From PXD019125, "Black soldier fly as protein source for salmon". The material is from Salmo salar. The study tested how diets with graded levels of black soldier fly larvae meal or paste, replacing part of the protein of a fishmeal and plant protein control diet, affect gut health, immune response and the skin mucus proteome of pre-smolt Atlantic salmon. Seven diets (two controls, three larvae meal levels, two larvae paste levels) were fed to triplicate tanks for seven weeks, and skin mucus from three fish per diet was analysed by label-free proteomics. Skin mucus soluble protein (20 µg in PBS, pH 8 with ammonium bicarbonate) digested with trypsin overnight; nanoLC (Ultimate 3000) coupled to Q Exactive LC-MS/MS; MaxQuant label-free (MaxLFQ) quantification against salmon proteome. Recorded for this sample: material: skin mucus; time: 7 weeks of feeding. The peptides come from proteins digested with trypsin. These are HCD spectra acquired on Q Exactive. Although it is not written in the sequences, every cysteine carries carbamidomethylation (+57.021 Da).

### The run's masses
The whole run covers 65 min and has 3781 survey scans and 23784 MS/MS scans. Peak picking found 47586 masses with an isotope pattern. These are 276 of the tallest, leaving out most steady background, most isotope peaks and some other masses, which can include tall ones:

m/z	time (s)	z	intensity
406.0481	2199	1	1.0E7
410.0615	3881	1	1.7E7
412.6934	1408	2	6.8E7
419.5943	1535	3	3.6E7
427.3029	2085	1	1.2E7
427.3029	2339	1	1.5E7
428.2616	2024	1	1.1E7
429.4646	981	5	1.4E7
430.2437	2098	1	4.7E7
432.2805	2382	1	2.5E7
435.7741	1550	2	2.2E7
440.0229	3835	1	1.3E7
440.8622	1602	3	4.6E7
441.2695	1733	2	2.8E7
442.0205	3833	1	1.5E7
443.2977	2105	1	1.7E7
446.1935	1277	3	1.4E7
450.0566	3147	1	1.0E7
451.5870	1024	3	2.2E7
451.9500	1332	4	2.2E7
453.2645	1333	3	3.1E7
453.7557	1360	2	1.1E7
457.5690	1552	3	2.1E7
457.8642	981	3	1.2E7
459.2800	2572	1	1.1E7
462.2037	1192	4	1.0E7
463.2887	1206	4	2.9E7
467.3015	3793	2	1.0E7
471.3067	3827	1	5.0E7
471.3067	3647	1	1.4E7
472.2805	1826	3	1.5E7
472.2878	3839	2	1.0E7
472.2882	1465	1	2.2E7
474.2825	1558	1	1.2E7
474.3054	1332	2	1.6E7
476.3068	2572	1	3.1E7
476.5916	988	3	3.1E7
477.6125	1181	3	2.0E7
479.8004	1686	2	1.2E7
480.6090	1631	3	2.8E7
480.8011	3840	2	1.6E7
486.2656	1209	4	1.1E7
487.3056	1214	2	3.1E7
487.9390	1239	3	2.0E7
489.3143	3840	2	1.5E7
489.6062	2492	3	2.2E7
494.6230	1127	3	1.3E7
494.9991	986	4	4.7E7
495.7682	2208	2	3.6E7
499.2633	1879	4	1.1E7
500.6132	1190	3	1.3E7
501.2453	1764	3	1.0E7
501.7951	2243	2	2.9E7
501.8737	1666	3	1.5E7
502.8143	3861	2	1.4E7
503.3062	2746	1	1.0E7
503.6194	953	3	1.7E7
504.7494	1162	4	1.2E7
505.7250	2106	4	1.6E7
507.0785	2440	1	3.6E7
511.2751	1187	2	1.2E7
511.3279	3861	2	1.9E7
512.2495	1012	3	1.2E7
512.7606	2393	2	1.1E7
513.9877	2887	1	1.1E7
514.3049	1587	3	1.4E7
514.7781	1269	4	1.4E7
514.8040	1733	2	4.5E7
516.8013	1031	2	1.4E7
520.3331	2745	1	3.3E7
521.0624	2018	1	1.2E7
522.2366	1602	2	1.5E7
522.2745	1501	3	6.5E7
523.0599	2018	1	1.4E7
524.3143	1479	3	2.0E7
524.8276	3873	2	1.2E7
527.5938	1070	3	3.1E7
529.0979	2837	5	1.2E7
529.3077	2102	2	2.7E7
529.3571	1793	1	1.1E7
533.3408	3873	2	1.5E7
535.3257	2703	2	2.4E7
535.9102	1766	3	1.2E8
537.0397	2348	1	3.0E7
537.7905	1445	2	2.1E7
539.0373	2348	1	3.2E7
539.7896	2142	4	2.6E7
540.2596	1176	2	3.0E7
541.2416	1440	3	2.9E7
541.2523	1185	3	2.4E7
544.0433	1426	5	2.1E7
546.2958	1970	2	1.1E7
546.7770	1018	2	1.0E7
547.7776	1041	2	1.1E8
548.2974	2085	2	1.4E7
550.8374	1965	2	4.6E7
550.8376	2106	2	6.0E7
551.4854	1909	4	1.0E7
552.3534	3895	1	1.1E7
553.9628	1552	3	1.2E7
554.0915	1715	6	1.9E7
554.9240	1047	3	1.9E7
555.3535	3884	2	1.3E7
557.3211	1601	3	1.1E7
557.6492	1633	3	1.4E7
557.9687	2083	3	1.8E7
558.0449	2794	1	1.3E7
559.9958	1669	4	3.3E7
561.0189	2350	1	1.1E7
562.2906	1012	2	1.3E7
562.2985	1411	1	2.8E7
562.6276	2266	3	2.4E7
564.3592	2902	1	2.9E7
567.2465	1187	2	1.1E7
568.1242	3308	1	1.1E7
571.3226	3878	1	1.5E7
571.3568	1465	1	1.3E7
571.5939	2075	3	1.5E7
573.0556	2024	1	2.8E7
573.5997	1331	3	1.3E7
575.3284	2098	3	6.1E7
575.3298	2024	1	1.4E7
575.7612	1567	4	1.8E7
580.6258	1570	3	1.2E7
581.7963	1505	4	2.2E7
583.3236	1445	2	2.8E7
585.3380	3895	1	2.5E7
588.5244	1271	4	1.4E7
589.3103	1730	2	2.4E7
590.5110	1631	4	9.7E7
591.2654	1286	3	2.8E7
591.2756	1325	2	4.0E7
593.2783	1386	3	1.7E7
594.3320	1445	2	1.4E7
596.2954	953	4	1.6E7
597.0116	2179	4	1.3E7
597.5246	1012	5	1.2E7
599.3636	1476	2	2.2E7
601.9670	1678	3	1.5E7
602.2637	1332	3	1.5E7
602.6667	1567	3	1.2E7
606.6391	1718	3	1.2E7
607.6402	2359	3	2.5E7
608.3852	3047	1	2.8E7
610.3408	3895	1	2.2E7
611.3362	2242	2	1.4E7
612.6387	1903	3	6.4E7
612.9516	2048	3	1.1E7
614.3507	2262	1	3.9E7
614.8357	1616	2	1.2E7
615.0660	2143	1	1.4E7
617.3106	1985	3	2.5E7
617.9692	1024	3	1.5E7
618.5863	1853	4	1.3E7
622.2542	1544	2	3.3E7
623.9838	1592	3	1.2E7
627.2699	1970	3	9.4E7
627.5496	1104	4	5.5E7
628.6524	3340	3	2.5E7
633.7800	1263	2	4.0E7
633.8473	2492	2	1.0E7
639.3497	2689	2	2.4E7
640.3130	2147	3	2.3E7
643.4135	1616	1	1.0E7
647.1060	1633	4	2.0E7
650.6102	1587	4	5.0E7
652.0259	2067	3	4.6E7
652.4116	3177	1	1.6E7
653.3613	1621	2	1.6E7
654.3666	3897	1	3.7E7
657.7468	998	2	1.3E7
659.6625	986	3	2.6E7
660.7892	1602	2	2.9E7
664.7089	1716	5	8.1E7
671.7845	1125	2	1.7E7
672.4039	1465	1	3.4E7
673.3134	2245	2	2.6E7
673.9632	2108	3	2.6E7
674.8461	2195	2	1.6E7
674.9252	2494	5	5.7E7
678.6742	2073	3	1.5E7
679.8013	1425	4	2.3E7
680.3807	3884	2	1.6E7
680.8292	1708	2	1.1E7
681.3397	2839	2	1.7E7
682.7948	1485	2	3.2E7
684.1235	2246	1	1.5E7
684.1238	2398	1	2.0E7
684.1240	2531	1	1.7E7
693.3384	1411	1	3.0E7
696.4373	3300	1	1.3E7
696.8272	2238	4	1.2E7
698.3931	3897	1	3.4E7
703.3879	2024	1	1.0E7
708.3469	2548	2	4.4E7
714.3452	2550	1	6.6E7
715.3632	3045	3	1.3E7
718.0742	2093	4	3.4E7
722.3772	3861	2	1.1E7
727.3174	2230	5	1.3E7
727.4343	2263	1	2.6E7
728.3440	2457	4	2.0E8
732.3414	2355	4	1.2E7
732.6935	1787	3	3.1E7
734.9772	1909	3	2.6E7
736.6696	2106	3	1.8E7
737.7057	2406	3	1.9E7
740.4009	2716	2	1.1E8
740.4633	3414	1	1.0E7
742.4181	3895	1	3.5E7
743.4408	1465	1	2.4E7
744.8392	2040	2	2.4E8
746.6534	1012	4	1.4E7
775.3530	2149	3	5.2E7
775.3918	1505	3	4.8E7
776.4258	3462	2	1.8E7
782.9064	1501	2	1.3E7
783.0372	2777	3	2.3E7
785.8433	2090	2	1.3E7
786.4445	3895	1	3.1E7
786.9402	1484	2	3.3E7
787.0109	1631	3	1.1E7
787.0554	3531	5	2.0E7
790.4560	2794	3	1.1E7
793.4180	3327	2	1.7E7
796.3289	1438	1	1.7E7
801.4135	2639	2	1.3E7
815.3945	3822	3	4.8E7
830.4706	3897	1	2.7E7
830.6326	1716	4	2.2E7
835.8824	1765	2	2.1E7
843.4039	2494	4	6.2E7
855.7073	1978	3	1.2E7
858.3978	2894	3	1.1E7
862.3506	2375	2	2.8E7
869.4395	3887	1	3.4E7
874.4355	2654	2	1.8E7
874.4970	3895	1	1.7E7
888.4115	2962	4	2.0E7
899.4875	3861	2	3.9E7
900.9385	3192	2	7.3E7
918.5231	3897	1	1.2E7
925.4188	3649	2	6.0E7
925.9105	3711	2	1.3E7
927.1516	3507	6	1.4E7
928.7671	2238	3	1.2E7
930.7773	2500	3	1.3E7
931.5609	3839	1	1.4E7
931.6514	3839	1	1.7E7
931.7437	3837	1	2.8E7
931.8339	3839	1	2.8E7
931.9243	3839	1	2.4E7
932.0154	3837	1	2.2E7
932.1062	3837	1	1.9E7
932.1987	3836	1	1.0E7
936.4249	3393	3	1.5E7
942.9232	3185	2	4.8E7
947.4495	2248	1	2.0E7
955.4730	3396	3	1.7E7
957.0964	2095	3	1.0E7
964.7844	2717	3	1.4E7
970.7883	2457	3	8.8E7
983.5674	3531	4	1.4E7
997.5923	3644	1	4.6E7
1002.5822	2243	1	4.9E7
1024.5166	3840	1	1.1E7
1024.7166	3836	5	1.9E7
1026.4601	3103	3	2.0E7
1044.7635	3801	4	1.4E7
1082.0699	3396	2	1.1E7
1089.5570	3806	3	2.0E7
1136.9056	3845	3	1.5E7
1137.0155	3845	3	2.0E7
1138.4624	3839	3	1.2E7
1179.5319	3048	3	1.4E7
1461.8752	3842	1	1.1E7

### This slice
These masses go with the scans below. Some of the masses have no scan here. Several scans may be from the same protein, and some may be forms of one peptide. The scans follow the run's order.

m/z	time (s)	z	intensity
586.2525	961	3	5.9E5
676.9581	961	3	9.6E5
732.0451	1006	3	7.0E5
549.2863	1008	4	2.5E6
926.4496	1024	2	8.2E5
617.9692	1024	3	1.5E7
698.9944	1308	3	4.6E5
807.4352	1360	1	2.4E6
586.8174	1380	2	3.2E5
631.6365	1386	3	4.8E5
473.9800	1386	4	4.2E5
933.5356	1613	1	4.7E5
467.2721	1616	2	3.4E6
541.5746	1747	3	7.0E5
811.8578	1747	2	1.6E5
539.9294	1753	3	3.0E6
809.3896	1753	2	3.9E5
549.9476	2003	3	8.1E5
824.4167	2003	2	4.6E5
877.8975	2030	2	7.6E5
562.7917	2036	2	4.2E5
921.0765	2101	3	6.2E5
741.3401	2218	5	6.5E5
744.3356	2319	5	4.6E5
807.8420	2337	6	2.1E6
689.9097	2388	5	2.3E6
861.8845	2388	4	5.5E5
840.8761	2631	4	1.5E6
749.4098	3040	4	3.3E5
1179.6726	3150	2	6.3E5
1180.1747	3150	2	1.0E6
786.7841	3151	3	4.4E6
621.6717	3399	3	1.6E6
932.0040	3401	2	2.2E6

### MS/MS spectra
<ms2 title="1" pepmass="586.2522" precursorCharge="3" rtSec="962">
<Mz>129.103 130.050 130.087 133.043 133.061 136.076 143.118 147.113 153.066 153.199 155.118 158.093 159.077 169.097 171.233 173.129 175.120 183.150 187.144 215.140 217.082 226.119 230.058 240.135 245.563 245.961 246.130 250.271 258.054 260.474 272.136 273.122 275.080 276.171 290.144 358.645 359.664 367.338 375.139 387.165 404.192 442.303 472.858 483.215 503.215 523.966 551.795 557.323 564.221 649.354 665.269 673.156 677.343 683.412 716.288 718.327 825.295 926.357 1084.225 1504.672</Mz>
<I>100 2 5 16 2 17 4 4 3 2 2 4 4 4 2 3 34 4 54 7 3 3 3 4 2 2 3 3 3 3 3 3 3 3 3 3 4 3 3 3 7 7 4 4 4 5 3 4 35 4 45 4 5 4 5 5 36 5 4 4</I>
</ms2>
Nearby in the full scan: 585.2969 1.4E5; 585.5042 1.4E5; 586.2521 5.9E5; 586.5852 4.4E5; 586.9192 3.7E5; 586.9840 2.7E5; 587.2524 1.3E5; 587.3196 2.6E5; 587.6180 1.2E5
Top candidate: TLKVDCNTCTCNDR
Assignment confidence: secure
Source protein: Mucin-5AC (LOC106562293, A0ABM3CII3)
Marked peaks: 187.14 [a(2)] | 665.27 [y(5)] | 825.30 [y(6)] | 564.22 [y(4)] | 175.12 [y(1)] | 133.04 [imm. C(cam)] | 215.14 [b(2)] | 404.19 [y(3)] | 442.30 [b(4)] | 926.36 [y(7)] | 557.32 [b(5)] | 158.09 [y(1)-NH3] | 275.08 [int(CN)] | 290.14 [y(2)] | 273.12 [y(2)-NH3] | 387.17 [y(3)-NH3] | 272.14 [y(2)-H2O]

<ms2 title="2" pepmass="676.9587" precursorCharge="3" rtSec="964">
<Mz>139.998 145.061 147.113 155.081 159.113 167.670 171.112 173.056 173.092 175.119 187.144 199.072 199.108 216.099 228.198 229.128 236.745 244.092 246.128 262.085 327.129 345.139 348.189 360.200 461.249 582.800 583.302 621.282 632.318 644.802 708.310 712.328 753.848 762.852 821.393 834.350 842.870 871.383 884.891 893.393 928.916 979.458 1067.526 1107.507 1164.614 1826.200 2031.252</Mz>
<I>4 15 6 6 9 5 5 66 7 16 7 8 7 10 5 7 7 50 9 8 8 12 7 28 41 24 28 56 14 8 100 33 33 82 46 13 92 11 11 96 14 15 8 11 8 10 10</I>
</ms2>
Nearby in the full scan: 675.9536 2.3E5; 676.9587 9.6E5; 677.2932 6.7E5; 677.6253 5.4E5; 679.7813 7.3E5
Top candidate: DGATCTCRQGTLSCTGGAR
Assignment confidence: secure
Source protein: Mucin-5AC (LOC106562293, A0ABM3CII3)
Marked peaks: 708.31 [y(7)] | 893.39 [y(16)++] | 842.87 [y(15)++] | 762.85 [y(14)++] | 173.06 [b(2)] | 621.28 [y(6)] | 244.09 [b(3)] | 821.39 [y(8)] | 461.25 [y(5)] | 753.85 [y(14)-H2O++] | 712.33 [y(13)++] | 360.20 [y(4)] | 175.12 [y(1)] | 145.06 [a(2)] | 979.46 [y(10)] | 632.32 [y(12)++] | 928.92 [y(17)++] | 834.35 [y(15)-NH3++] | 345.14 [b(4)] | 884.89 [y(16)-NH3++] | 1107.51 [y(11)] | 216.10 [a(3)] | 327.13 [b(4)-H2O] | 262.09 [int(TC)] | 173.09 [int(AT)] | 229.13 [y(2)-NH3] | 155.08 [int(AT-H2O)]

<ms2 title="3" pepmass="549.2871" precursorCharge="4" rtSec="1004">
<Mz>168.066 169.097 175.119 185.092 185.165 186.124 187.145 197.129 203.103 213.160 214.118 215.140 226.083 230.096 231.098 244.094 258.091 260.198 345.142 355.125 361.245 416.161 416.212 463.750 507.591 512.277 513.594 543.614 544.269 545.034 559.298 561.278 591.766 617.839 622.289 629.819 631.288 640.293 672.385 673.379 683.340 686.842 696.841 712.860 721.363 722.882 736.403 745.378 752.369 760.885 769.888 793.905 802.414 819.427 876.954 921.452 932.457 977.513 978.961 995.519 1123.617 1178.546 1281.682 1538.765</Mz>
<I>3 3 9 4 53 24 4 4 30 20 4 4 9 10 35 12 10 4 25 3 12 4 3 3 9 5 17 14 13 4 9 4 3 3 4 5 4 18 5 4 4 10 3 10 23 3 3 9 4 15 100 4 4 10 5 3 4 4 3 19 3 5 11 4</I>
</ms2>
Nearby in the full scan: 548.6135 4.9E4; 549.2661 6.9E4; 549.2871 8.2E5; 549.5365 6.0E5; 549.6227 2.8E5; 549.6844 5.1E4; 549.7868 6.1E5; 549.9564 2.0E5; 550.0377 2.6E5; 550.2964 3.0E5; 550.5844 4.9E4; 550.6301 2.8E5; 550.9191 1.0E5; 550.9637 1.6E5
Top candidate: VLTENVPCGTKGTTCSKTIK
Assignment confidence: secure
Source protein: Mucin-5AC (LOC106562293, A0ABM3CII3)
Marked peaks: 769.89 [y(14)++] | 185.17 [a(2)] | 231.10 [int(TE)] | 203.10 [int(TT)] | 345.14 [int(TEN)] | 186.12 [int(KG)] | 721.36 [y(13)++] | 213.16 [b(2)] | 995.52 [y(9)] | 513.59 [y(14)+++] | 760.89 [y(14)-H2O++] | 361.25 [y(3)] | 244.09 [int(EN)] | 1281.68 [y(12)] | 258.09 [int(PC)] | 819.43 [y(15)++] | 230.10 [int(PC-CO)] | 226.08 [int(EN-H2O)] | 1538.77 [y(14)] | 187.15 [int(LT-CO)] | 214.12 [int(NV)] | 416.16 [int(PCGT)] | 215.14 [int(LT)] | 185.09 [int(TT-H2O)] | 197.13 [int(VP)] | 260.20 [y(2)] | 977.51 [y(9)-H2O] | 932.46 [y(17)-NH3++] | 545.03 [prec-NH3++++] | 683.34 [b(19)+++] | 736.40 [y(6)] | 1123.62 [y(10)]

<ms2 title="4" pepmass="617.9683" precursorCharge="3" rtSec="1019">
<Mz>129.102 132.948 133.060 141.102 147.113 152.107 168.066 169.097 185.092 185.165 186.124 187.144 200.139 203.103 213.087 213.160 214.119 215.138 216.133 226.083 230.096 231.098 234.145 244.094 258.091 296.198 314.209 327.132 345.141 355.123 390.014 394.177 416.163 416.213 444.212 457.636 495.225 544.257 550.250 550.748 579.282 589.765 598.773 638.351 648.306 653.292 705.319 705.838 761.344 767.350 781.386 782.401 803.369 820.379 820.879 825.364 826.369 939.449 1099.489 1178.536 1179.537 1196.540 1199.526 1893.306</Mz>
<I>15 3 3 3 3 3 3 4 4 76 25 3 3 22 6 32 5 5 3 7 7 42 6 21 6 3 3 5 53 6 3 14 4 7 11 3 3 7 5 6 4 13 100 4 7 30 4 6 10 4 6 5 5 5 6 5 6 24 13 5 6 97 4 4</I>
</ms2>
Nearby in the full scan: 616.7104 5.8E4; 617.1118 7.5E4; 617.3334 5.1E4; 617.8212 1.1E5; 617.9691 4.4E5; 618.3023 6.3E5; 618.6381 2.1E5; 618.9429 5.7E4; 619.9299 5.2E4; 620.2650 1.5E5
Against scan 3, the neutral mass is about 342.24 Da lighter. Shared peaks include scan 3's b(2). Moved by the same mass, divided by the ion's charge: that scan's y(6) to 394.18 (y(3) here), y(9) to 653.29 (y(6) here), y(10) to 781.39 (y(7) here), y(12) to 939.45 (y(9) here), y(13)++ to 550.25 (y(10)++ here).
Top candidate: VLTENVPCGTKGTTCSK
Assignment confidence: secure
Source protein: Mucin-5AC (LOC106562293, A0ABM3CII3)
Marked peaks: 598.77 [y(11)++] | 1196.54 [y(11)] | 185.17 [a(2)] | 345.14 [int(TEN)] | 231.10 [int(TE)] | 213.16 [b(2)] | 653.29 [y(6)] | 186.12 [int(KG)] | 939.45 [y(9)] | 203.10 [int(TT)] | 244.09 [int(EN)] | 129.10 [y(1)-H2O] | 394.18 [y(3)] | 589.77 [y(11)-H2O++] | 1099.49 [y(10)] | 444.21 [int(TENV)] | 761.34 [y(14)-NH3++] | 226.08 [int(EN-H2O)] | 544.26 [int(PCGTK)] | 648.31 [y(12)++] | 230.10 [int(PC-CO)] | 234.15 [y(2)] | 781.39 [y(7)] | 1179.54 [y(11)-H2O M+1] | 820.88 [y(15)++ M+1] | 258.09 [int(PC)] | 213.09 [int(TE-H2O)] | 550.75 [y(10)++ M+1] | 550.25 [y(10)++] | 327.13 [int(TEN-H2O)] | 1178.54 [y(11)-H2O] | 214.12 [int(NV)] | 820.38 [y(15)++] | 215.14 [int(LT)] | 416.16 [int(PCGT)] | 185.09 [int(TT-H2O)] | 638.35 [b(6)-H2O] | 705.32 [y(13)++] | 147.11 [y(1)] | 187.14 [int(LT-CO)] | 296.20 [b(3)-H2O] | 495.23 [y(4)] | 314.21 [b(3)] | 216.13 [y(2)-H2O]

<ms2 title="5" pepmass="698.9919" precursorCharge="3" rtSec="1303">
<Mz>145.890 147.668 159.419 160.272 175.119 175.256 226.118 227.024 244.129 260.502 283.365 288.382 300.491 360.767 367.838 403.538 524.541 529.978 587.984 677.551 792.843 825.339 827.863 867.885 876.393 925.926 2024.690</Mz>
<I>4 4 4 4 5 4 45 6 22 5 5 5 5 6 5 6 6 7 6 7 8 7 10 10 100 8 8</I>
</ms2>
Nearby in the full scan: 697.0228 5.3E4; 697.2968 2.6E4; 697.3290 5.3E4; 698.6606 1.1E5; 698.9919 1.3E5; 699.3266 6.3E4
Top candidate: GSVVPAGETISRDGATCTCR isolated at M+1
Assignment confidence: probable
Source protein: Mucin-5AC (LOC106562293, A0ABM3CII3)
Marked peaks: 876.39 [y(16)++] | 226.12 [b(3)-H2O] | 244.13 [b(3)] | 827.86 [y(15)++] | 867.89 [y(16)-NH3++] | 925.93 [y(17)++] | 825.34 [y(7)] | 175.12 [y(1)]

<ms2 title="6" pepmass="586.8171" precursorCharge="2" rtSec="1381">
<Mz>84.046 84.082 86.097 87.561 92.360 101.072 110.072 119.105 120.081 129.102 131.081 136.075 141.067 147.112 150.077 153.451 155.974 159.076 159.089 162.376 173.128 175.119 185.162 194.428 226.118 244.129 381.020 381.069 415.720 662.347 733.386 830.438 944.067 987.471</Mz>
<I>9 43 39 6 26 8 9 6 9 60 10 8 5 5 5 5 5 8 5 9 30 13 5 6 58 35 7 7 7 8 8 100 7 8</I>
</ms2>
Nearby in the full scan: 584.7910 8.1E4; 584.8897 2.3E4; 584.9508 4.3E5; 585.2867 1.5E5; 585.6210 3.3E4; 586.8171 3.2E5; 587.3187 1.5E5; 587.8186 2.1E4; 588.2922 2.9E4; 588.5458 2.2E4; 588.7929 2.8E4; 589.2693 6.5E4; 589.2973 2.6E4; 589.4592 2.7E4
Top candidate: GSVVPAGETISR
Assignment confidence: probable
Source protein: Mucin-5AC (LOC106562293, A0ABM3CII3)
Marked peaks: 830.44 [y(8)] | 226.12 [b(3)-H2O] | 86.10 [imm. L/I] | 244.13 [b(3)] | 175.12 [y(1)] | 84.05 [imm. E-H2O] | 733.39 [y(7)] | 662.35 [y(6)] | 415.72 [y(8)++]

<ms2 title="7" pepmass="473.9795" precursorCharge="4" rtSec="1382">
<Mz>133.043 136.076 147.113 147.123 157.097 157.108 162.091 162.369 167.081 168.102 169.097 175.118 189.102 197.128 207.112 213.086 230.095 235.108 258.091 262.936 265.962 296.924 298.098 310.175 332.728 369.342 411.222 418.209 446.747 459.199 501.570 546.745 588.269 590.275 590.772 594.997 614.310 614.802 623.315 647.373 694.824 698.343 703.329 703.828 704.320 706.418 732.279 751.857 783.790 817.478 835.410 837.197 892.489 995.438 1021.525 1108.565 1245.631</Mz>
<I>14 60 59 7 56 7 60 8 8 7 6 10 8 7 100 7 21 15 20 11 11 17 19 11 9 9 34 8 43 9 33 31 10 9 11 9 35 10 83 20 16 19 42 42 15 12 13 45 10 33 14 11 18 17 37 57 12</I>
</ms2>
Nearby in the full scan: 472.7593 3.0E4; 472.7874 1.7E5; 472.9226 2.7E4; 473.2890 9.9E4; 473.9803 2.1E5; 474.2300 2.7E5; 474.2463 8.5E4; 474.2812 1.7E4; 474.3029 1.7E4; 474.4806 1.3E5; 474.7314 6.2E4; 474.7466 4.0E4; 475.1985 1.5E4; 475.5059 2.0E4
Top candidate: GVFSPCHSEIRPDTYK
Assignment confidence: secure
Source protein: Mucin-5AC (LOC106562293, A0ABM3CII3)
Marked peaks: 207.11 [int(FS-CO)] | 136.08 [imm. Y] | 147.11 [y(1)] | 1108.57 [y(9)] | 157.10 [b(2)] | 751.86 [y(12)++] | 446.75 [y(7)++] | 703.83 [y(11)++ M+1] | 703.33 [y(11)++] | 1021.53 [y(8)] | 614.31 [y(10)-H2O++] | 411.22 [y(3)] | 501.57 [y(12)+++] | 230.10 [int(PC-CO)] | 258.09 [int(PC)] | 298.10 [int(CH)] | 892.49 [y(7)] | 694.82 [y(11)-NH3++] | 235.11 [int(FS)] | 133.04 [imm. C(cam)] | 1245.63 [y(10)] | 310.18 [y(2)] | 614.80 [y(10)-NH3++] | 213.09 [int(PD)]

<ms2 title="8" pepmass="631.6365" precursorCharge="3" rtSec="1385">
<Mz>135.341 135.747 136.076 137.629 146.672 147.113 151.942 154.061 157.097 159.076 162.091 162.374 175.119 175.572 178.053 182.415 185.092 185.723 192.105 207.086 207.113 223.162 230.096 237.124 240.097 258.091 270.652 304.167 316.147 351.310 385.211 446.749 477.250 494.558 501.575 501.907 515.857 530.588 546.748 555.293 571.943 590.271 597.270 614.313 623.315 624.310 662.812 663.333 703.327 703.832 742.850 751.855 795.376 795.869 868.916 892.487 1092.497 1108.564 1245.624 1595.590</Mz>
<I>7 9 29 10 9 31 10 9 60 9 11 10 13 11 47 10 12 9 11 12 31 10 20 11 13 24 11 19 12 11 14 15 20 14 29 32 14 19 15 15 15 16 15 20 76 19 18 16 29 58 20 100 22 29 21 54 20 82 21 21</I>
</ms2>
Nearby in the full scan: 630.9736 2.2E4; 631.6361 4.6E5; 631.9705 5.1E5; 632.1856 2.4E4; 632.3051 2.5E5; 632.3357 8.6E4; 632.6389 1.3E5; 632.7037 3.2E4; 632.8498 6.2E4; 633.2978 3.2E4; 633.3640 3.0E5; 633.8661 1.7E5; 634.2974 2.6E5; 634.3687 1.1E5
The same neutral mass as scan 7, at another charge and at about the same time. Recurring here: that scan's b(2), y(1), y(7), y(7)++, y(9), y(10), y(11)++ and y(12)++.
Top candidate: GVFSPCHSEIRPDTYK
Assignment confidence: secure
Source protein: Mucin-5AC (LOC106562293, A0ABM3CII3)
Marked peaks: 751.86 [y(12)++] | 1108.56 [y(9)] | 623.32 [y(5)] | 157.10 [b(2)] | 892.49 [y(7)] | 147.11 [y(1)] | 136.08 [imm. Y] | 703.33 [y(11)++] | 258.09 [int(PC)] | 795.38 [y(13)++] | 868.92 [y(14)++] | 1245.62 [y(10)] | 230.10 [int(PC-CO)] | 742.85 [y(12)-H2O++] | 614.31 [y(10)-H2O++] | 530.59 [y(13)+++] | 304.17 [b(3)] | 446.75 [y(7)++] | 185.09 [int(SP)]

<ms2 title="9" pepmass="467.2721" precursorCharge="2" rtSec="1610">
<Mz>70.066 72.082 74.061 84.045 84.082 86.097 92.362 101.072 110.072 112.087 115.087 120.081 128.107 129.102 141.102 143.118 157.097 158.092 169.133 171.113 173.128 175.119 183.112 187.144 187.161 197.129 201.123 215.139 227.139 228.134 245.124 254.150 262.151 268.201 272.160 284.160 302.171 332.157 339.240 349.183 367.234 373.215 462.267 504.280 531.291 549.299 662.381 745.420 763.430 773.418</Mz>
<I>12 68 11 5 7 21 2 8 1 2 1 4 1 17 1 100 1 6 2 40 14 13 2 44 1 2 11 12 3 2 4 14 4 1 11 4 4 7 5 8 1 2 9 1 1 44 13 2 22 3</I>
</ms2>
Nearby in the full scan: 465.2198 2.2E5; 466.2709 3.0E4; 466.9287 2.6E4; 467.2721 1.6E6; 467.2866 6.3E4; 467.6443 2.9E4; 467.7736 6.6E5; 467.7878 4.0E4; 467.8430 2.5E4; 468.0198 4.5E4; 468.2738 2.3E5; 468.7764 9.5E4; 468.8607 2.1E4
Top candidate: AVTLSLSSR
Assignment confidence: secure
Source protein: Mucin-5AC (LOC106562293, A0ABM3CII3)
Marked peaks: 143.12 [a(2)] | 72.08 [imm. V] | 187.14 [int(TL-CO)] | 549.30 [y(5)] | 171.11 [b(2)] | 763.43 [y(7)] | 86.10 [imm. L/I] | 173.13 [int(VT-CO)] | 254.15 [b(3)-H2O] | 175.12 [y(1)] | 662.38 [y(6)] | 215.14 [int(TL)] | 272.16 [b(3)] | 74.06 [imm. T] | 201.12 [int(VT)] | 462.27 [y(4)] | 349.18 [y(3)] | 332.16 [y(3)-NH3] | 158.09 [y(1)-NH3] | 262.15 [y(2)] | 245.12 [y(2)-NH3] | 302.17 [int(TLS)] | 284.16 [int(TLS-H2O)] | 112.09 [imm. R-NH3] | 745.42 [y(7)-H2O] | 183.11 [int(VT-H2O)] | 197.13 [int(TL-H2O)] | 373.22 [y(7)-H2O++] | 531.29 [y(5)-H2O] | 367.23 [b(4)-H2O]

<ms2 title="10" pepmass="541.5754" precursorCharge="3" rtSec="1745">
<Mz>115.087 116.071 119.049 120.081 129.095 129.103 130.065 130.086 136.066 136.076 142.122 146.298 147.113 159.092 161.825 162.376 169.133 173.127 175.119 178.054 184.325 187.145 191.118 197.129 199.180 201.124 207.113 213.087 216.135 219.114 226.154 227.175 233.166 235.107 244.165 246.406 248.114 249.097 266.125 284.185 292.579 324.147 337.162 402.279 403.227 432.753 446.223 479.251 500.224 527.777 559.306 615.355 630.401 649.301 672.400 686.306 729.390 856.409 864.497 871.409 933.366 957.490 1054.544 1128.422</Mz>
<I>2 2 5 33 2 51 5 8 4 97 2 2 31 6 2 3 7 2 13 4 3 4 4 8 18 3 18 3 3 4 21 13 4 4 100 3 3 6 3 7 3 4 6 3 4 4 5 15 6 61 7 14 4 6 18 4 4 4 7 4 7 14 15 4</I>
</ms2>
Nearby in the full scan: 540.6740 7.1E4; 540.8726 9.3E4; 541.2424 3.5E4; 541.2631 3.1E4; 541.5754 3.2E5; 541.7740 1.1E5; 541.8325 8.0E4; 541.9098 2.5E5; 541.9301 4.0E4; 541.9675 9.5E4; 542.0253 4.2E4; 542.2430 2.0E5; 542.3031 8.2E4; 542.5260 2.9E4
Top candidate: YAQHWCSMLSDPK
Assignment confidence: secure
Source protein: Mucin-5AC (LOC106562293, A0ABM3CII3)
Marked peaks: 244.17 [y(2)] | 136.08 [imm. Y] | 129.10 [y(1)-H2O] | 147.11 [y(1)] | 226.15 [y(2)-H2O] | 207.11 [a(2)] | 130.09 [y(1)-NH3] | 559.31 [y(5)] | 933.37 [b(7)] | 500.22 [b(4)] | 337.16 [y(6)-NH3++] | 159.09 [imm. W] | 446.22 [y(4)] | 686.31 [b(5)] | 324.15 [int(HW)] | 235.11 [b(2)] | 201.12 [int(LS)] | 266.13 [int(QH)] | 213.09 [int(DP)] | 173.13 [int(LS-CO)]

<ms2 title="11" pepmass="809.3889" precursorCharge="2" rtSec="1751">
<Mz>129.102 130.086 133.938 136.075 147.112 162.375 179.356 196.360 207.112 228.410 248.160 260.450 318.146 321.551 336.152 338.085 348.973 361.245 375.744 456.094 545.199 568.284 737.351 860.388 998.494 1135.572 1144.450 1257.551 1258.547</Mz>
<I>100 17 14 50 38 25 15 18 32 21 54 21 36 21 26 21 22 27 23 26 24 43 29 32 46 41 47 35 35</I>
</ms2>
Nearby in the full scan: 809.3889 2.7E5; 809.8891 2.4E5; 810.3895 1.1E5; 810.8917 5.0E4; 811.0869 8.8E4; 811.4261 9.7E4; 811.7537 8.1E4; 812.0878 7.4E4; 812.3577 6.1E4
Top candidate: AYTFHGGCSYILTK
Assignment confidence: secure
Source protein: Mucin-5AC (LOC106562293, A0ABM3CII3)
Marked peaks: 129.10 [y(1)-H2O] | 248.16 [y(2)] | 136.08 [imm. Y] | 1144.45 [b(10)] | 998.49 [y(9)] | 568.28 [y(10)++] | 1135.57 [y(10)] | 147.11 [y(1)] | 318.15 [b(3)-H2O] | 1258.55 [b(11) M+1] | 1257.55 [b(11)] | 207.11 [a(2)] | 361.25 [y(3)] | 336.15 [b(3)] | 130.09 [y(1)-NH3]

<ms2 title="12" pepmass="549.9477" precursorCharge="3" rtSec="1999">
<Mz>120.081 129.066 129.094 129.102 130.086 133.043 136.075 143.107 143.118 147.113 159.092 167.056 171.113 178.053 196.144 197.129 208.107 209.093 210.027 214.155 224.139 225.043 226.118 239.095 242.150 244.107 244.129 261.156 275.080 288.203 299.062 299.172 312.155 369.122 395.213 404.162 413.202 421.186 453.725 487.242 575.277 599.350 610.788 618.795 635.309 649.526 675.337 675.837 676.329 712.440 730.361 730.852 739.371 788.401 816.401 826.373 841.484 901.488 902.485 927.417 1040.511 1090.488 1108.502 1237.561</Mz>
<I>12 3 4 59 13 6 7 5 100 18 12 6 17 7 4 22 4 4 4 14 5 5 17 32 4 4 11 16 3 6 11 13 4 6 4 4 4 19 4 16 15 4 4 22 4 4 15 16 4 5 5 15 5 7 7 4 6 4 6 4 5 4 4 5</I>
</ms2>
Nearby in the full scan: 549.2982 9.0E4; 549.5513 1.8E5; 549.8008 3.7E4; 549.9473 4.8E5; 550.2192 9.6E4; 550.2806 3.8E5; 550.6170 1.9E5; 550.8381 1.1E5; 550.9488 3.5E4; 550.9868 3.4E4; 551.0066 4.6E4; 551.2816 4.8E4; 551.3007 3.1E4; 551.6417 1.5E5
Top candidate: GIQLSGWRDTICNK
Assignment confidence: secure
Source protein: Mucin-5AC (LOC106562293, A0ABM3CII3)
Marked peaks: 143.12 [a(2)] | 129.10 [y(1)-H2O] | 618.80 [y(10)++] | 421.19 [y(3)] | 147.11 [y(1)] | 171.11 [b(2)] | 487.24 [int(SGWR)] | 675.84 [y(11)++ M+1] | 261.16 [y(2)] | 675.34 [y(11)++] | 730.85 [y(12)-NH3++] | 575.28 [y(9)++] | 214.16 [int(IQ-CO)] | 299.17 [b(3)] | 130.09 [y(1)-NH3] | 159.09 [imm. W] | 244.13 [y(2)-NH3] | 133.04 [imm. C(cam)] | 730.36 [y(12)-H2O++] | 739.37 [y(12)++] | 404.16 [y(3)-NH3] | 244.11 [int(GW)] | 635.31 [y(5)] | 242.15 [int(IQ)] | 453.73 [y(7)++] | 275.08 [int(CN)]

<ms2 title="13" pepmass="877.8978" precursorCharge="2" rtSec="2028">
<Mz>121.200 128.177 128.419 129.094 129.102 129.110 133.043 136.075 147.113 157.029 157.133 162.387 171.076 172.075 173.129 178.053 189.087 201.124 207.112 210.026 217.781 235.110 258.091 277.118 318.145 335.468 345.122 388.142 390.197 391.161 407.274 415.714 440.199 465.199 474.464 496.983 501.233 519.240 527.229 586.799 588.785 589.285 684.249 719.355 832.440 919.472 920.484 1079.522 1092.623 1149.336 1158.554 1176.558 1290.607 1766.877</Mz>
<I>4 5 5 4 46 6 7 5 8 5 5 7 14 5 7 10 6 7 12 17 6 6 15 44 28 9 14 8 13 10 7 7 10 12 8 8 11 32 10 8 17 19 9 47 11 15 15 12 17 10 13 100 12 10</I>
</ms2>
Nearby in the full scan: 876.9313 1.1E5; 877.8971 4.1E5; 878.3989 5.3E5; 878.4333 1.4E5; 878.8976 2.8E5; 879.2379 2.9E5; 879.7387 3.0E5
Top candidate: TSFENPCSLSIENEK
Assignment confidence: secure
Source protein: Mucin-5AC (LOC106562293, A0ABM3CII3)
Marked peaks: 1176.56 [y(10)] | 719.36 [y(6)] | 129.10 [y(1)-H2O] | 277.12 [int(FE)] | 519.24 [y(4)] | 318.15 [b(3)-H2O] | 589.29 [y(10)++ M+1] | 588.79 [y(10)++] | 258.09 [int(PC)] | 919.47 [y(8)] | 171.08 [b(2)-H2O] | 345.12 [int(PCS)] | 390.20 [y(3)] | 1158.55 [y(10)-H2O] | 1290.61 [y(11)] | 1079.52 [y(9)] | 207.11 [int(SF-CO)] | 465.20 [b(4)] | 832.44 [y(7)] | 501.23 [y(4)-H2O] | 391.16 [int(FEN)] | 147.11 [y(1)] | 201.12 [int(SL)] | 133.04 [imm. C(cam)] | 173.13 [int(SL-CO)] | 189.09 [b(2)] | 235.11 [int(SF)]

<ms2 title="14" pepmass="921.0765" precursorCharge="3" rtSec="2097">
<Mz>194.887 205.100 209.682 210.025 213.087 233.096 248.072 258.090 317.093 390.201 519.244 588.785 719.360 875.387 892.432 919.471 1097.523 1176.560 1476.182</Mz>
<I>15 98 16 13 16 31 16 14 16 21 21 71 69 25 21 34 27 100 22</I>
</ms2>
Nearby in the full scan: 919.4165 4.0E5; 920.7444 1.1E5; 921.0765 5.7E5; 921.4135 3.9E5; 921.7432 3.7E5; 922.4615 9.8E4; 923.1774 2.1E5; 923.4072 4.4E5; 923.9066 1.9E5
Top candidate: TMSSCPDVKTSFENPCSLSIENEK isolated at M+1
Assignment confidence: probable
Source protein: Mucin-5AC (LOC106562293, A0ABM3CII3)
Marked peaks: 1176.56 [y(10)] | 205.10 [a(2)] | 588.79 [y(10)++] | 719.36 [y(6)] | 919.47 [y(8)] | 233.10 [b(2)] | 1097.52 [y(19)++] | 519.24 [y(4)] | 390.20 [y(3)] | 213.09 [int(PD)] | 248.07 [int(SC)] | 258.09 [int(CP)]

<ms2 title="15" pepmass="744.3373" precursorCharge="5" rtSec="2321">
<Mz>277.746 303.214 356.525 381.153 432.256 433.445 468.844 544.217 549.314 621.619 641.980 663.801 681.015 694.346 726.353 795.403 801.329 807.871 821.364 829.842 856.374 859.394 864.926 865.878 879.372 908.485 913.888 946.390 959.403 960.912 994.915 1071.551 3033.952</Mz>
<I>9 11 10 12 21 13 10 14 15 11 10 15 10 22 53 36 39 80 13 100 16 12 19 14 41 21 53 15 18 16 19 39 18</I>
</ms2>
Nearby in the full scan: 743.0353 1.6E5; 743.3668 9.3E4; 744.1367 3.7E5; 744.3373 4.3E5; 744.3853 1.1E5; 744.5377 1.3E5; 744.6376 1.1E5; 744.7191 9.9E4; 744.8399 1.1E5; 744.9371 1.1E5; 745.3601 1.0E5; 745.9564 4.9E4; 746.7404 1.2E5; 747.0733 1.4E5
Top candidate: DRQWQCTTHLCDGVCAIYGEGHYITFDEKR isolated at M+2
Assignment confidence: probable
Source protein: Mucin-5AC (LOC106562293, A0ABM3CII3)
Marked peaks: 829.84 [b(13)++] | 807.87 [y(13)++] | 726.35 [y(12)++] | 879.37 [b(14)++] | 801.33 [b(12)++] | 1071.55 [y(8)] | 795.40 [y(6)] | 694.35 [y(5)] | 432.26 [y(3)] | 908.49 [y(7)] | 994.92 [b(16)++] | 959.40 [b(15)++] | 663.80 [b(10)++] | 381.15 [int(GEGH)] | 303.21 [y(2)]

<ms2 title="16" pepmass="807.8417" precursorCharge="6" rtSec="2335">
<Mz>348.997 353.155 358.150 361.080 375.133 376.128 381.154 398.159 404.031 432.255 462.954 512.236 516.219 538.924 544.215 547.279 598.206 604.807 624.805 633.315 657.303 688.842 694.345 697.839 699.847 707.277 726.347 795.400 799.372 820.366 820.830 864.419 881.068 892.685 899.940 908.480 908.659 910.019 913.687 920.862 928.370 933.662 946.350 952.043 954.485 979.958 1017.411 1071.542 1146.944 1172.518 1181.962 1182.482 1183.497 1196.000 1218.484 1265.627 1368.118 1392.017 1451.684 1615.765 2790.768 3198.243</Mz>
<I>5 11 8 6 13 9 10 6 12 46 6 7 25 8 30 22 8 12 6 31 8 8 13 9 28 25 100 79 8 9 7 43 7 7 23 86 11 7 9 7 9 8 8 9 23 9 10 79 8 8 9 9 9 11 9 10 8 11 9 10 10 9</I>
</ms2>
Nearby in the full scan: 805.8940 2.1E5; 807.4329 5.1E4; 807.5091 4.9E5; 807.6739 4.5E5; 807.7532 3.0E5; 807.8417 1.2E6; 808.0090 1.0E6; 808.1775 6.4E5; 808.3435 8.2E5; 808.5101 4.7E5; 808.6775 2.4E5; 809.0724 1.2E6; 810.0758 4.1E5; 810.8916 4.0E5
Top candidate: VDCNTCTCNDRQWQCTTHLCDGVCAIYGEGHYITFDEKR isolated at M+2
Assignment confidence: favoured
Source protein: Mucin-5AC (LOC106562293, A0ABM3CII3), if the peptide is right
Marked peaks: 726.35 [y(12)++] | 908.48 [y(7)] | 1071.54 [y(8)] | 795.40 [y(6)] | 432.26 [y(3)] | 864.42 [y(14)++] | 633.32 [y(10)++] | 899.94 [y(15)++] | 547.28 [y(4)] | 375.13 [b(3)] | 694.35 [y(5)] | 604.81 [y(9)++] | 1392.02 [b(22)++] | 1265.63 [y(10)] | 697.84 [y(11)++] | 979.96 [y(16)++] | 376.13 [int(CNT)] | 1451.68 [y(12)] | 358.15 [int(GHY)] | 538.92 [y(13)+++] | 688.84 [y(11)-H2O++] | 799.37 [y(13)-NH3++] | 624.81 [y(10)-NH3++]

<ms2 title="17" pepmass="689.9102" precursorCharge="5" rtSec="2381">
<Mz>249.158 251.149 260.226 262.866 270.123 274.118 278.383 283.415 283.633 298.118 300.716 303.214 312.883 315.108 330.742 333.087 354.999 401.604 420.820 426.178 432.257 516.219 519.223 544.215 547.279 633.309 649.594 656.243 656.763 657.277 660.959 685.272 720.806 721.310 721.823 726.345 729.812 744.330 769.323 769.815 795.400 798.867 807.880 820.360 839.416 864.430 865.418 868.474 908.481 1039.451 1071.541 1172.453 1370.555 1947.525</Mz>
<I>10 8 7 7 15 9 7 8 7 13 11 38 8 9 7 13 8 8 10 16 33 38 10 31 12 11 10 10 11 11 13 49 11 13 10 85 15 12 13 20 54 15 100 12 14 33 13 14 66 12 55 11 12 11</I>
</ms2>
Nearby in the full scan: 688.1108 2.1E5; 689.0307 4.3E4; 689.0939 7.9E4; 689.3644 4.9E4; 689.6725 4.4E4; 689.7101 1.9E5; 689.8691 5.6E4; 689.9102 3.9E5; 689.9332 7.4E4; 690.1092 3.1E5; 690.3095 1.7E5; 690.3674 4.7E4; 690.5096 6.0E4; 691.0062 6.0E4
Top candidate: QWQCTTHLCDGVCAIYGEGHYITFDEKR isolated at M+1
Assignment confidence: probable
Source protein: Mucin-5AC (LOC106562293, A0ABM3CII3)
Marked peaks: 807.88 [y(13)++] | 726.35 [y(12)++] | 908.48 [y(7)] | 1071.54 [y(8)] | 795.40 [y(6)] | 685.27 [b(11)-H2O++] | 303.21 [y(2)] | 864.43 [y(14)++] | 432.26 [y(3)] | 426.18 [b(3)-NH3] | 798.87 [y(13)-H2O++] | 298.12 [b(2)-NH3] | 333.09 [int(CDG)] | 547.28 [y(4)] | 656.76 [b(10)-H2O++] | 633.31 [y(10)++] | 251.15 [int(HL)]

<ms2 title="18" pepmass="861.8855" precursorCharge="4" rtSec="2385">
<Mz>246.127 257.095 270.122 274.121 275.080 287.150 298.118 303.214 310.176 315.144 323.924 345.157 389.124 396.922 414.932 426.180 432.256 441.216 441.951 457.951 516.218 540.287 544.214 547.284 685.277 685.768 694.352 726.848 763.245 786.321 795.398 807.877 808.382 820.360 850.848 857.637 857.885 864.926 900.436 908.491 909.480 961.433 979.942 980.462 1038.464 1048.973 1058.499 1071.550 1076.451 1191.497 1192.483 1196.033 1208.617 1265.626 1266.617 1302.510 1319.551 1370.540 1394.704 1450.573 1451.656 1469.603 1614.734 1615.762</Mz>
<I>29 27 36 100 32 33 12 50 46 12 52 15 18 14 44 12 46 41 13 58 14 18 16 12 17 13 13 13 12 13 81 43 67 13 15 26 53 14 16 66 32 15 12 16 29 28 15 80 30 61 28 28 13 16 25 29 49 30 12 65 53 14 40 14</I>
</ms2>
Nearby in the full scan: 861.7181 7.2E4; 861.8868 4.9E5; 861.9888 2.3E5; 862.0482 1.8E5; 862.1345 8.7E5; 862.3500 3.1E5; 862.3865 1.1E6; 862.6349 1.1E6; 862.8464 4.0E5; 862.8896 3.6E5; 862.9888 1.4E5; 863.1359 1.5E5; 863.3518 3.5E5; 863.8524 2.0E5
Top candidate: QWQCTTHLCDGVCAIYGEGHYITFDEKR
Assignment confidence: probable
Source protein: Mucin-5AC (LOC106562293, A0ABM3CII3)
Marked peaks: 795.40 [y(6)] | 1071.55 [y(8)] | 808.38 [y(13)++ M+1] | 908.49 [y(7)] | 857.89 [prec-NH3++++ M+1] | 303.21 [y(2)] | 432.26 [y(3)] | 807.88 [y(13)++] | 1614.73 [y(13)] | 287.15 [a(2)] | 1370.54 [b(11)-NH3] | 1038.46 [b(8)-NH3] | 857.64 [prec-NH3++++] | 685.28 [b(11)-H2O++] | 1265.63 [y(10)] | 345.16 [int(CAI)] | 850.85 [b(14)-NH3++] | 1469.60 [b(12)-NH3] | 694.35 [y(5)] | 1208.62 [y(9)] | 685.77 [b(11)-NH3++] | 426.18 [b(3)-NH3] | 979.94 [y(16)++] | 547.28 [y(4)] | 298.12 [b(2)-NH3] | 315.14 [b(2)]
Probably co-isolated: LCMQDDCNFVMYK (2+), giving 274.12 [b(2)] | 310.18 [y(2)] | 441.22 [y(3)] | 540.29 [y(4)] | 1076.45 [y(8)] | 1450.57 [y(11)]

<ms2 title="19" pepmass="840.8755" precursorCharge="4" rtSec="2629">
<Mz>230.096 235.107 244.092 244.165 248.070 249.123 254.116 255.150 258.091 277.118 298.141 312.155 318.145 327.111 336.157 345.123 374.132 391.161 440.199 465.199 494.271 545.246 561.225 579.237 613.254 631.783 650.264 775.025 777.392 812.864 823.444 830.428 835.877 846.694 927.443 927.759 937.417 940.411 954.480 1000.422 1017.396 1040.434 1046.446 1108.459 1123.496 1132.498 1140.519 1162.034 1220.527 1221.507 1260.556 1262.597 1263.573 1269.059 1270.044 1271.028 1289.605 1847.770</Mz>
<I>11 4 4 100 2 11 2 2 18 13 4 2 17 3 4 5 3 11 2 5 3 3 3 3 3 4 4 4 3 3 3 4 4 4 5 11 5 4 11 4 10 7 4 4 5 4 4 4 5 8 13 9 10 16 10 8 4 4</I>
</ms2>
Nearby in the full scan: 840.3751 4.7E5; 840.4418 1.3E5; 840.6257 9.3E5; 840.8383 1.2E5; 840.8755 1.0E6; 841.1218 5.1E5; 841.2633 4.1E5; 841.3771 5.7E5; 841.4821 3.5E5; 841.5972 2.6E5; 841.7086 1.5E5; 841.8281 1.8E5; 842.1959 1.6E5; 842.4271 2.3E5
Top candidate: TSFENPCSLSIENEKYAQHWCSMLSDPK isolated at M+2
Assignment confidence: probable
Source protein: Mucin-5AC (LOC106562293, A0ABM3CII3)
Marked peaks: 244.17 [y(2)] | 318.15 [b(3)-H2O] | 1260.56 [y(10)] | 391.16 [int(FEN)] | 1123.50 [y(9)] | 465.20 [b(4)] | 937.42 [y(8)] | 345.12 [int(PCS)] | 1162.03 [y(19)++] | 835.88 [prec-H2O++++] | 775.03 [y(19)+++] | 336.16 [b(3)] | 327.11 [int(PCS-H2O)] | 777.39 [y(7)]

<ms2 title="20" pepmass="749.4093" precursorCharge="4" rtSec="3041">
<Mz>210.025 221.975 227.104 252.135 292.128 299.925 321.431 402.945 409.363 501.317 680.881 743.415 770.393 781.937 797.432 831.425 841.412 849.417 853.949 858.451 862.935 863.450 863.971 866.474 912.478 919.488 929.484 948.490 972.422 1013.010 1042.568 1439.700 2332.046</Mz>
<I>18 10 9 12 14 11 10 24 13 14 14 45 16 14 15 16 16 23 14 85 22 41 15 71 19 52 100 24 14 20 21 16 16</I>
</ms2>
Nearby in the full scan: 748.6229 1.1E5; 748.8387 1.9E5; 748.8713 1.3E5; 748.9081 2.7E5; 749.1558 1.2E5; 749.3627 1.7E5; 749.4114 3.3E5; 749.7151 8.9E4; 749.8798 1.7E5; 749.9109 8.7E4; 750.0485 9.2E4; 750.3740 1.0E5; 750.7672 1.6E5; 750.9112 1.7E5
Top candidate: GTTCSKTIKLFLGTSELILADGNAQVVR isolated at M+2
Assignment confidence: probable
Source protein: Mucin-5AC (LOC106562293, A0ABM3CII3)
Marked peaks: 929.48 [y(9)] | 858.45 [y(8)] | 919.49 [b(17)++] | 743.42 [y(7)] | 849.42 [b(8)] | 862.94 [b(16)++] | 1042.57 [y(10)] | 841.41 [y(8)-NH3] | 831.43 [b(24)+++] | 853.95 [b(16)-H2O++] | 501.32 [y(4)]

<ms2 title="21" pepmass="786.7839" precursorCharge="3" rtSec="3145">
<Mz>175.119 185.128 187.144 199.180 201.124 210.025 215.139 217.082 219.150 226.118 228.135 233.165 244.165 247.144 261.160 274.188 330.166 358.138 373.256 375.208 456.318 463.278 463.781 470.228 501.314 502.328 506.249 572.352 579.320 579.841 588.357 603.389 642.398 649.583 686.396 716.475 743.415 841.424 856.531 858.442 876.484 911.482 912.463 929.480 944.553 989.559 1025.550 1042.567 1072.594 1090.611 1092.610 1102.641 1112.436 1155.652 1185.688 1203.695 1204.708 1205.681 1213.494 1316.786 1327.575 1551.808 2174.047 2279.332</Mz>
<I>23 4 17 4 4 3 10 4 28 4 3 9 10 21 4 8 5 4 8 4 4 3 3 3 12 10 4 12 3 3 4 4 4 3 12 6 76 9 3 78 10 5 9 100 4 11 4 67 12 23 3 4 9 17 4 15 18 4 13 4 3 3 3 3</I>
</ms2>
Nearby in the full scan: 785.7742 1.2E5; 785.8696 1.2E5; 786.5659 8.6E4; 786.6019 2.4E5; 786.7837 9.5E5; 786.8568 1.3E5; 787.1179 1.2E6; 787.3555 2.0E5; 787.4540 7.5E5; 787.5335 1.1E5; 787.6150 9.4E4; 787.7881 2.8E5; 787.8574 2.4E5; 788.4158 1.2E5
Top candidate: TIKLFLGTSELILADGNAQVVR
Assignment confidence: secure
Source protein: Mucin-5AC (LOC106562293, A0ABM3CII3)
Marked peaks: 929.48 [y(9)] | 858.44 [y(8)] | 743.42 [y(7)] | 1042.57 [y(10)] | 1090.61 [b(10)] | 175.12 [y(1)] | 1204.71 [b(11) M+1] | 187.14 [a(2)] | 1155.65 [y(11)] | 1203.70 [b(11)] | 501.31 [y(4)] | 686.40 [y(6)] | 572.35 [y(5)] | 215.14 [b(2)] | 841.42 [y(8)-NH3] | 912.46 [y(9)-NH3] | 233.17 [int(LF-CO)] | 274.19 [y(2)] | 373.26 [y(3)] | 716.48 [b(6)] | 330.17 [int(SEL)] | 217.08 [int(SE)] | 1185.69 [b(11)-H2O] | 261.16 [int(LF)] | 603.39 [b(5)] | 358.14 [int(ADGN)] | 1316.79 [b(12)] | 185.13 [int(LA)] | 456.32 [b(4)] | 944.55 [b(9)-NH3] | 228.14 [int(QV)] | 1092.61 [b(21)++] | 856.53 [b(8)-H2O]

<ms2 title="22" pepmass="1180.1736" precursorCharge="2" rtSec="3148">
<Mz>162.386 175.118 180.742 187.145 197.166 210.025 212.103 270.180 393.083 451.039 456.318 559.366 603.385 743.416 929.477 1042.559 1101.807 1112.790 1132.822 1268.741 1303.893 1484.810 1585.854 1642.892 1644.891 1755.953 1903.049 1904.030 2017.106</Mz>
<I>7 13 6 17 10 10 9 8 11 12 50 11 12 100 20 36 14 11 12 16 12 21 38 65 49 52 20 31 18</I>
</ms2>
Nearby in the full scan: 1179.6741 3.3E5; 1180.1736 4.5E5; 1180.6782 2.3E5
Top candidate: TIKLFLGTSELILADGNAQVVR isolated at M+1
Assignment confidence: probable
Source protein: Mucin-5AC (LOC106562293, A0ABM3CII3)
Marked peaks: 743.42 [y(7)] | 1642.89 [y(16)] | 1755.95 [y(17)] | 456.32 [b(4)] | 1585.85 [y(15)] | 1042.56 [y(10)] | 1484.81 [y(14)] | 1903.05 [y(18)] | 929.48 [y(9)] | 187.15 [a(2)] | 1268.74 [y(12)] | 175.12 [y(1)] | 603.39 [b(5)]

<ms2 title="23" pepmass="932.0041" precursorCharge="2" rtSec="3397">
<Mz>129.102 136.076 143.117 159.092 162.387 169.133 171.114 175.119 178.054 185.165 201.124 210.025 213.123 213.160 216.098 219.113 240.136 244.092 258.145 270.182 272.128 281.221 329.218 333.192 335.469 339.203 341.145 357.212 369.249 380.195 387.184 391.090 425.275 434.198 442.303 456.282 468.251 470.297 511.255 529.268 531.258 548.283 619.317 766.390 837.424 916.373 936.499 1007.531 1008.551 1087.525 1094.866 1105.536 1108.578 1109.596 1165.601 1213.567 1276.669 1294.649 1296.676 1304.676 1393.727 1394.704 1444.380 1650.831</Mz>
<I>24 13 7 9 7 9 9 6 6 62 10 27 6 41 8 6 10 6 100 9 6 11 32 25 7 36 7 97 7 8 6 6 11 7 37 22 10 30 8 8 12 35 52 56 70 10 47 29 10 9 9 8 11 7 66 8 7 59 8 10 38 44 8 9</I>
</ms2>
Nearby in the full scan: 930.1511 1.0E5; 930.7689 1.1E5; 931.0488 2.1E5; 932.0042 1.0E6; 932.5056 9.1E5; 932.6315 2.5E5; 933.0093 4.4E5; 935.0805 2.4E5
Top candidate: VISGLVEGTAVAFANTWK
Assignment confidence: secure
Source protein: Mucin-5AC (LOC106562293, A0ABM3CII3)
Marked peaks: 258.15 [int(ISG)] | 357.21 [b(4)] | 837.42 [y(7)] | 1165.60 [y(11)] | 185.17 [a(2)] | 1294.65 [y(12)] | 766.39 [y(6)] | 619.32 [y(5)] | 936.50 [y(8)] | 213.16 [b(2)] | 1393.73 [y(13)] | 442.30 [a(5)] | 339.20 [b(4)-H2O] | 548.28 [y(4)] | 329.22 [a(4)] | 470.30 [b(5)] | 1007.53 [y(9)] | 333.19 [y(2)] | 129.10 [y(1)-H2O] | 531.26 [y(4)-NH3] | 1108.58 [y(10)] | 240.14 [int(ISG-H2O)] | 201.12 [int(IS)] | 1650.83 [y(16)] | 270.18 [int(GLV)] | 159.09 [imm. W] | 171.11 [int(GL)] | 216.10 [int(NT)] | 143.12 [int(GL-CO)] | 219.11 [int(AF)]

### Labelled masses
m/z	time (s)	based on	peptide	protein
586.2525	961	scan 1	TLKVDCNTCTCNDR	Mucin-5AC (A0ABM3CII3)
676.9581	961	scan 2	DGATCTCRQGTLSCTGGAR	Mucin-5AC (A0ABM3CII3)
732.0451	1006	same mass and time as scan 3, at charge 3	VLTENVPCGTKGTTCSKTIK	Mucin-5AC (A0ABM3CII3)
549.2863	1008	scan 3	VLTENVPCGTKGTTCSKTIK	Mucin-5AC (A0ABM3CII3)
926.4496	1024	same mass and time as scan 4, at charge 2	VLTENVPCGTKGTTCSK	Mucin-5AC (A0ABM3CII3)
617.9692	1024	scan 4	VLTENVPCGTKGTTCSK	Mucin-5AC (A0ABM3CII3)
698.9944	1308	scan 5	GSVVPAGETISRDGATCTCR isolated at M+1	Mucin-5AC (A0ABM3CII3)
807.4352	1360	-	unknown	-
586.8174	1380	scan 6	GSVVPAGETISR	Mucin-5AC (A0ABM3CII3)
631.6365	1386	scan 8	GVFSPCHSEIRPDTYK	Mucin-5AC (A0ABM3CII3)
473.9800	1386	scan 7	GVFSPCHSEIRPDTYK	Mucin-5AC (A0ABM3CII3)
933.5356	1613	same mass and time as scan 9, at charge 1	AVTLSLSSR	Mucin-5AC (A0ABM3CII3)
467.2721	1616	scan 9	AVTLSLSSR	Mucin-5AC (A0ABM3CII3)
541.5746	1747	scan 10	YAQHWCSMLSDPK	Mucin-5AC (A0ABM3CII3)
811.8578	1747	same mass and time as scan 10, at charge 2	YAQHWCSMLSDPK	Mucin-5AC (A0ABM3CII3)
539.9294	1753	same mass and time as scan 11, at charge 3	AYTFHGGCSYILTK	Mucin-5AC (A0ABM3CII3)
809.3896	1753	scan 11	AYTFHGGCSYILTK	Mucin-5AC (A0ABM3CII3)
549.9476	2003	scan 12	GIQLSGWRDTICNK	Mucin-5AC (A0ABM3CII3)
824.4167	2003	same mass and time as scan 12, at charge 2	GIQLSGWRDTICNK	Mucin-5AC (A0ABM3CII3)
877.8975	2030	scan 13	TSFENPCSLSIENEK	Mucin-5AC (A0ABM3CII3)
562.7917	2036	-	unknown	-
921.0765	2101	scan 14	TMSSCPDVKTSFENPCSLSIENEK isolated at M+1	Mucin-5AC (A0ABM3CII3)
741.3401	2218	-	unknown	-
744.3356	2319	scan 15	DRQWQCTTHLCDGVCAIYGEGHYITFDEKR isolated at M+2	Mucin-5AC (A0ABM3CII3)
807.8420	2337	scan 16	VDCNTCTCNDRQWQCTTHLCDGVCAIYGEGHYITFDEKR isolated at M+2 (uncertain)	Mucin-5AC (A0ABM3CII3), if the peptide is right
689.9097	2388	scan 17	QWQCTTHLCDGVCAIYGEGHYITFDEKR isolated at M+1	Mucin-5AC (A0ABM3CII3)
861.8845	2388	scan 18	QWQCTTHLCDGVCAIYGEGHYITFDEKR	Mucin-5AC (A0ABM3CII3)
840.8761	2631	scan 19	TSFENPCSLSIENEKYAQHWCSMLSDPK isolated at M+2	Mucin-5AC (A0ABM3CII3)
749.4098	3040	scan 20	GTTCSKTIKLFLGTSELILADGNAQVVR isolated at M+2	Mucin-5AC (A0ABM3CII3)
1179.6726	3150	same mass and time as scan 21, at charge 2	TIKLFLGTSELILADGNAQVVR	Mucin-5AC (A0ABM3CII3)
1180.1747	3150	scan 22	TIKLFLGTSELILADGNAQVVR isolated at M+1	Mucin-5AC (A0ABM3CII3)
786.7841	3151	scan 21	TIKLFLGTSELILADGNAQVVR	Mucin-5AC (A0ABM3CII3)
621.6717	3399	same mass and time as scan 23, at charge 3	VISGLVEGTAVAFANTWK	Mucin-5AC (A0ABM3CII3)
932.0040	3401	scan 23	VISGLVEGTAVAFANTWK	Mucin-5AC (A0ABM3CII3)

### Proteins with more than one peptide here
- Scans 1, 2, 3, 4, 5, 6, 7, 8, 9, 10, 11, 12, 13, 14, 15, 17, 18, 19, 20, 21, 22 and 23: 19 peptides of Mucin-5AC (LOC106562293, A0ABM3CII3). These scans cover residues 423-436, 463-471, 558-628, 660-673, 740-770, 862-903 and 930-968 of its 1259 residues. Scan 16 may belong here too.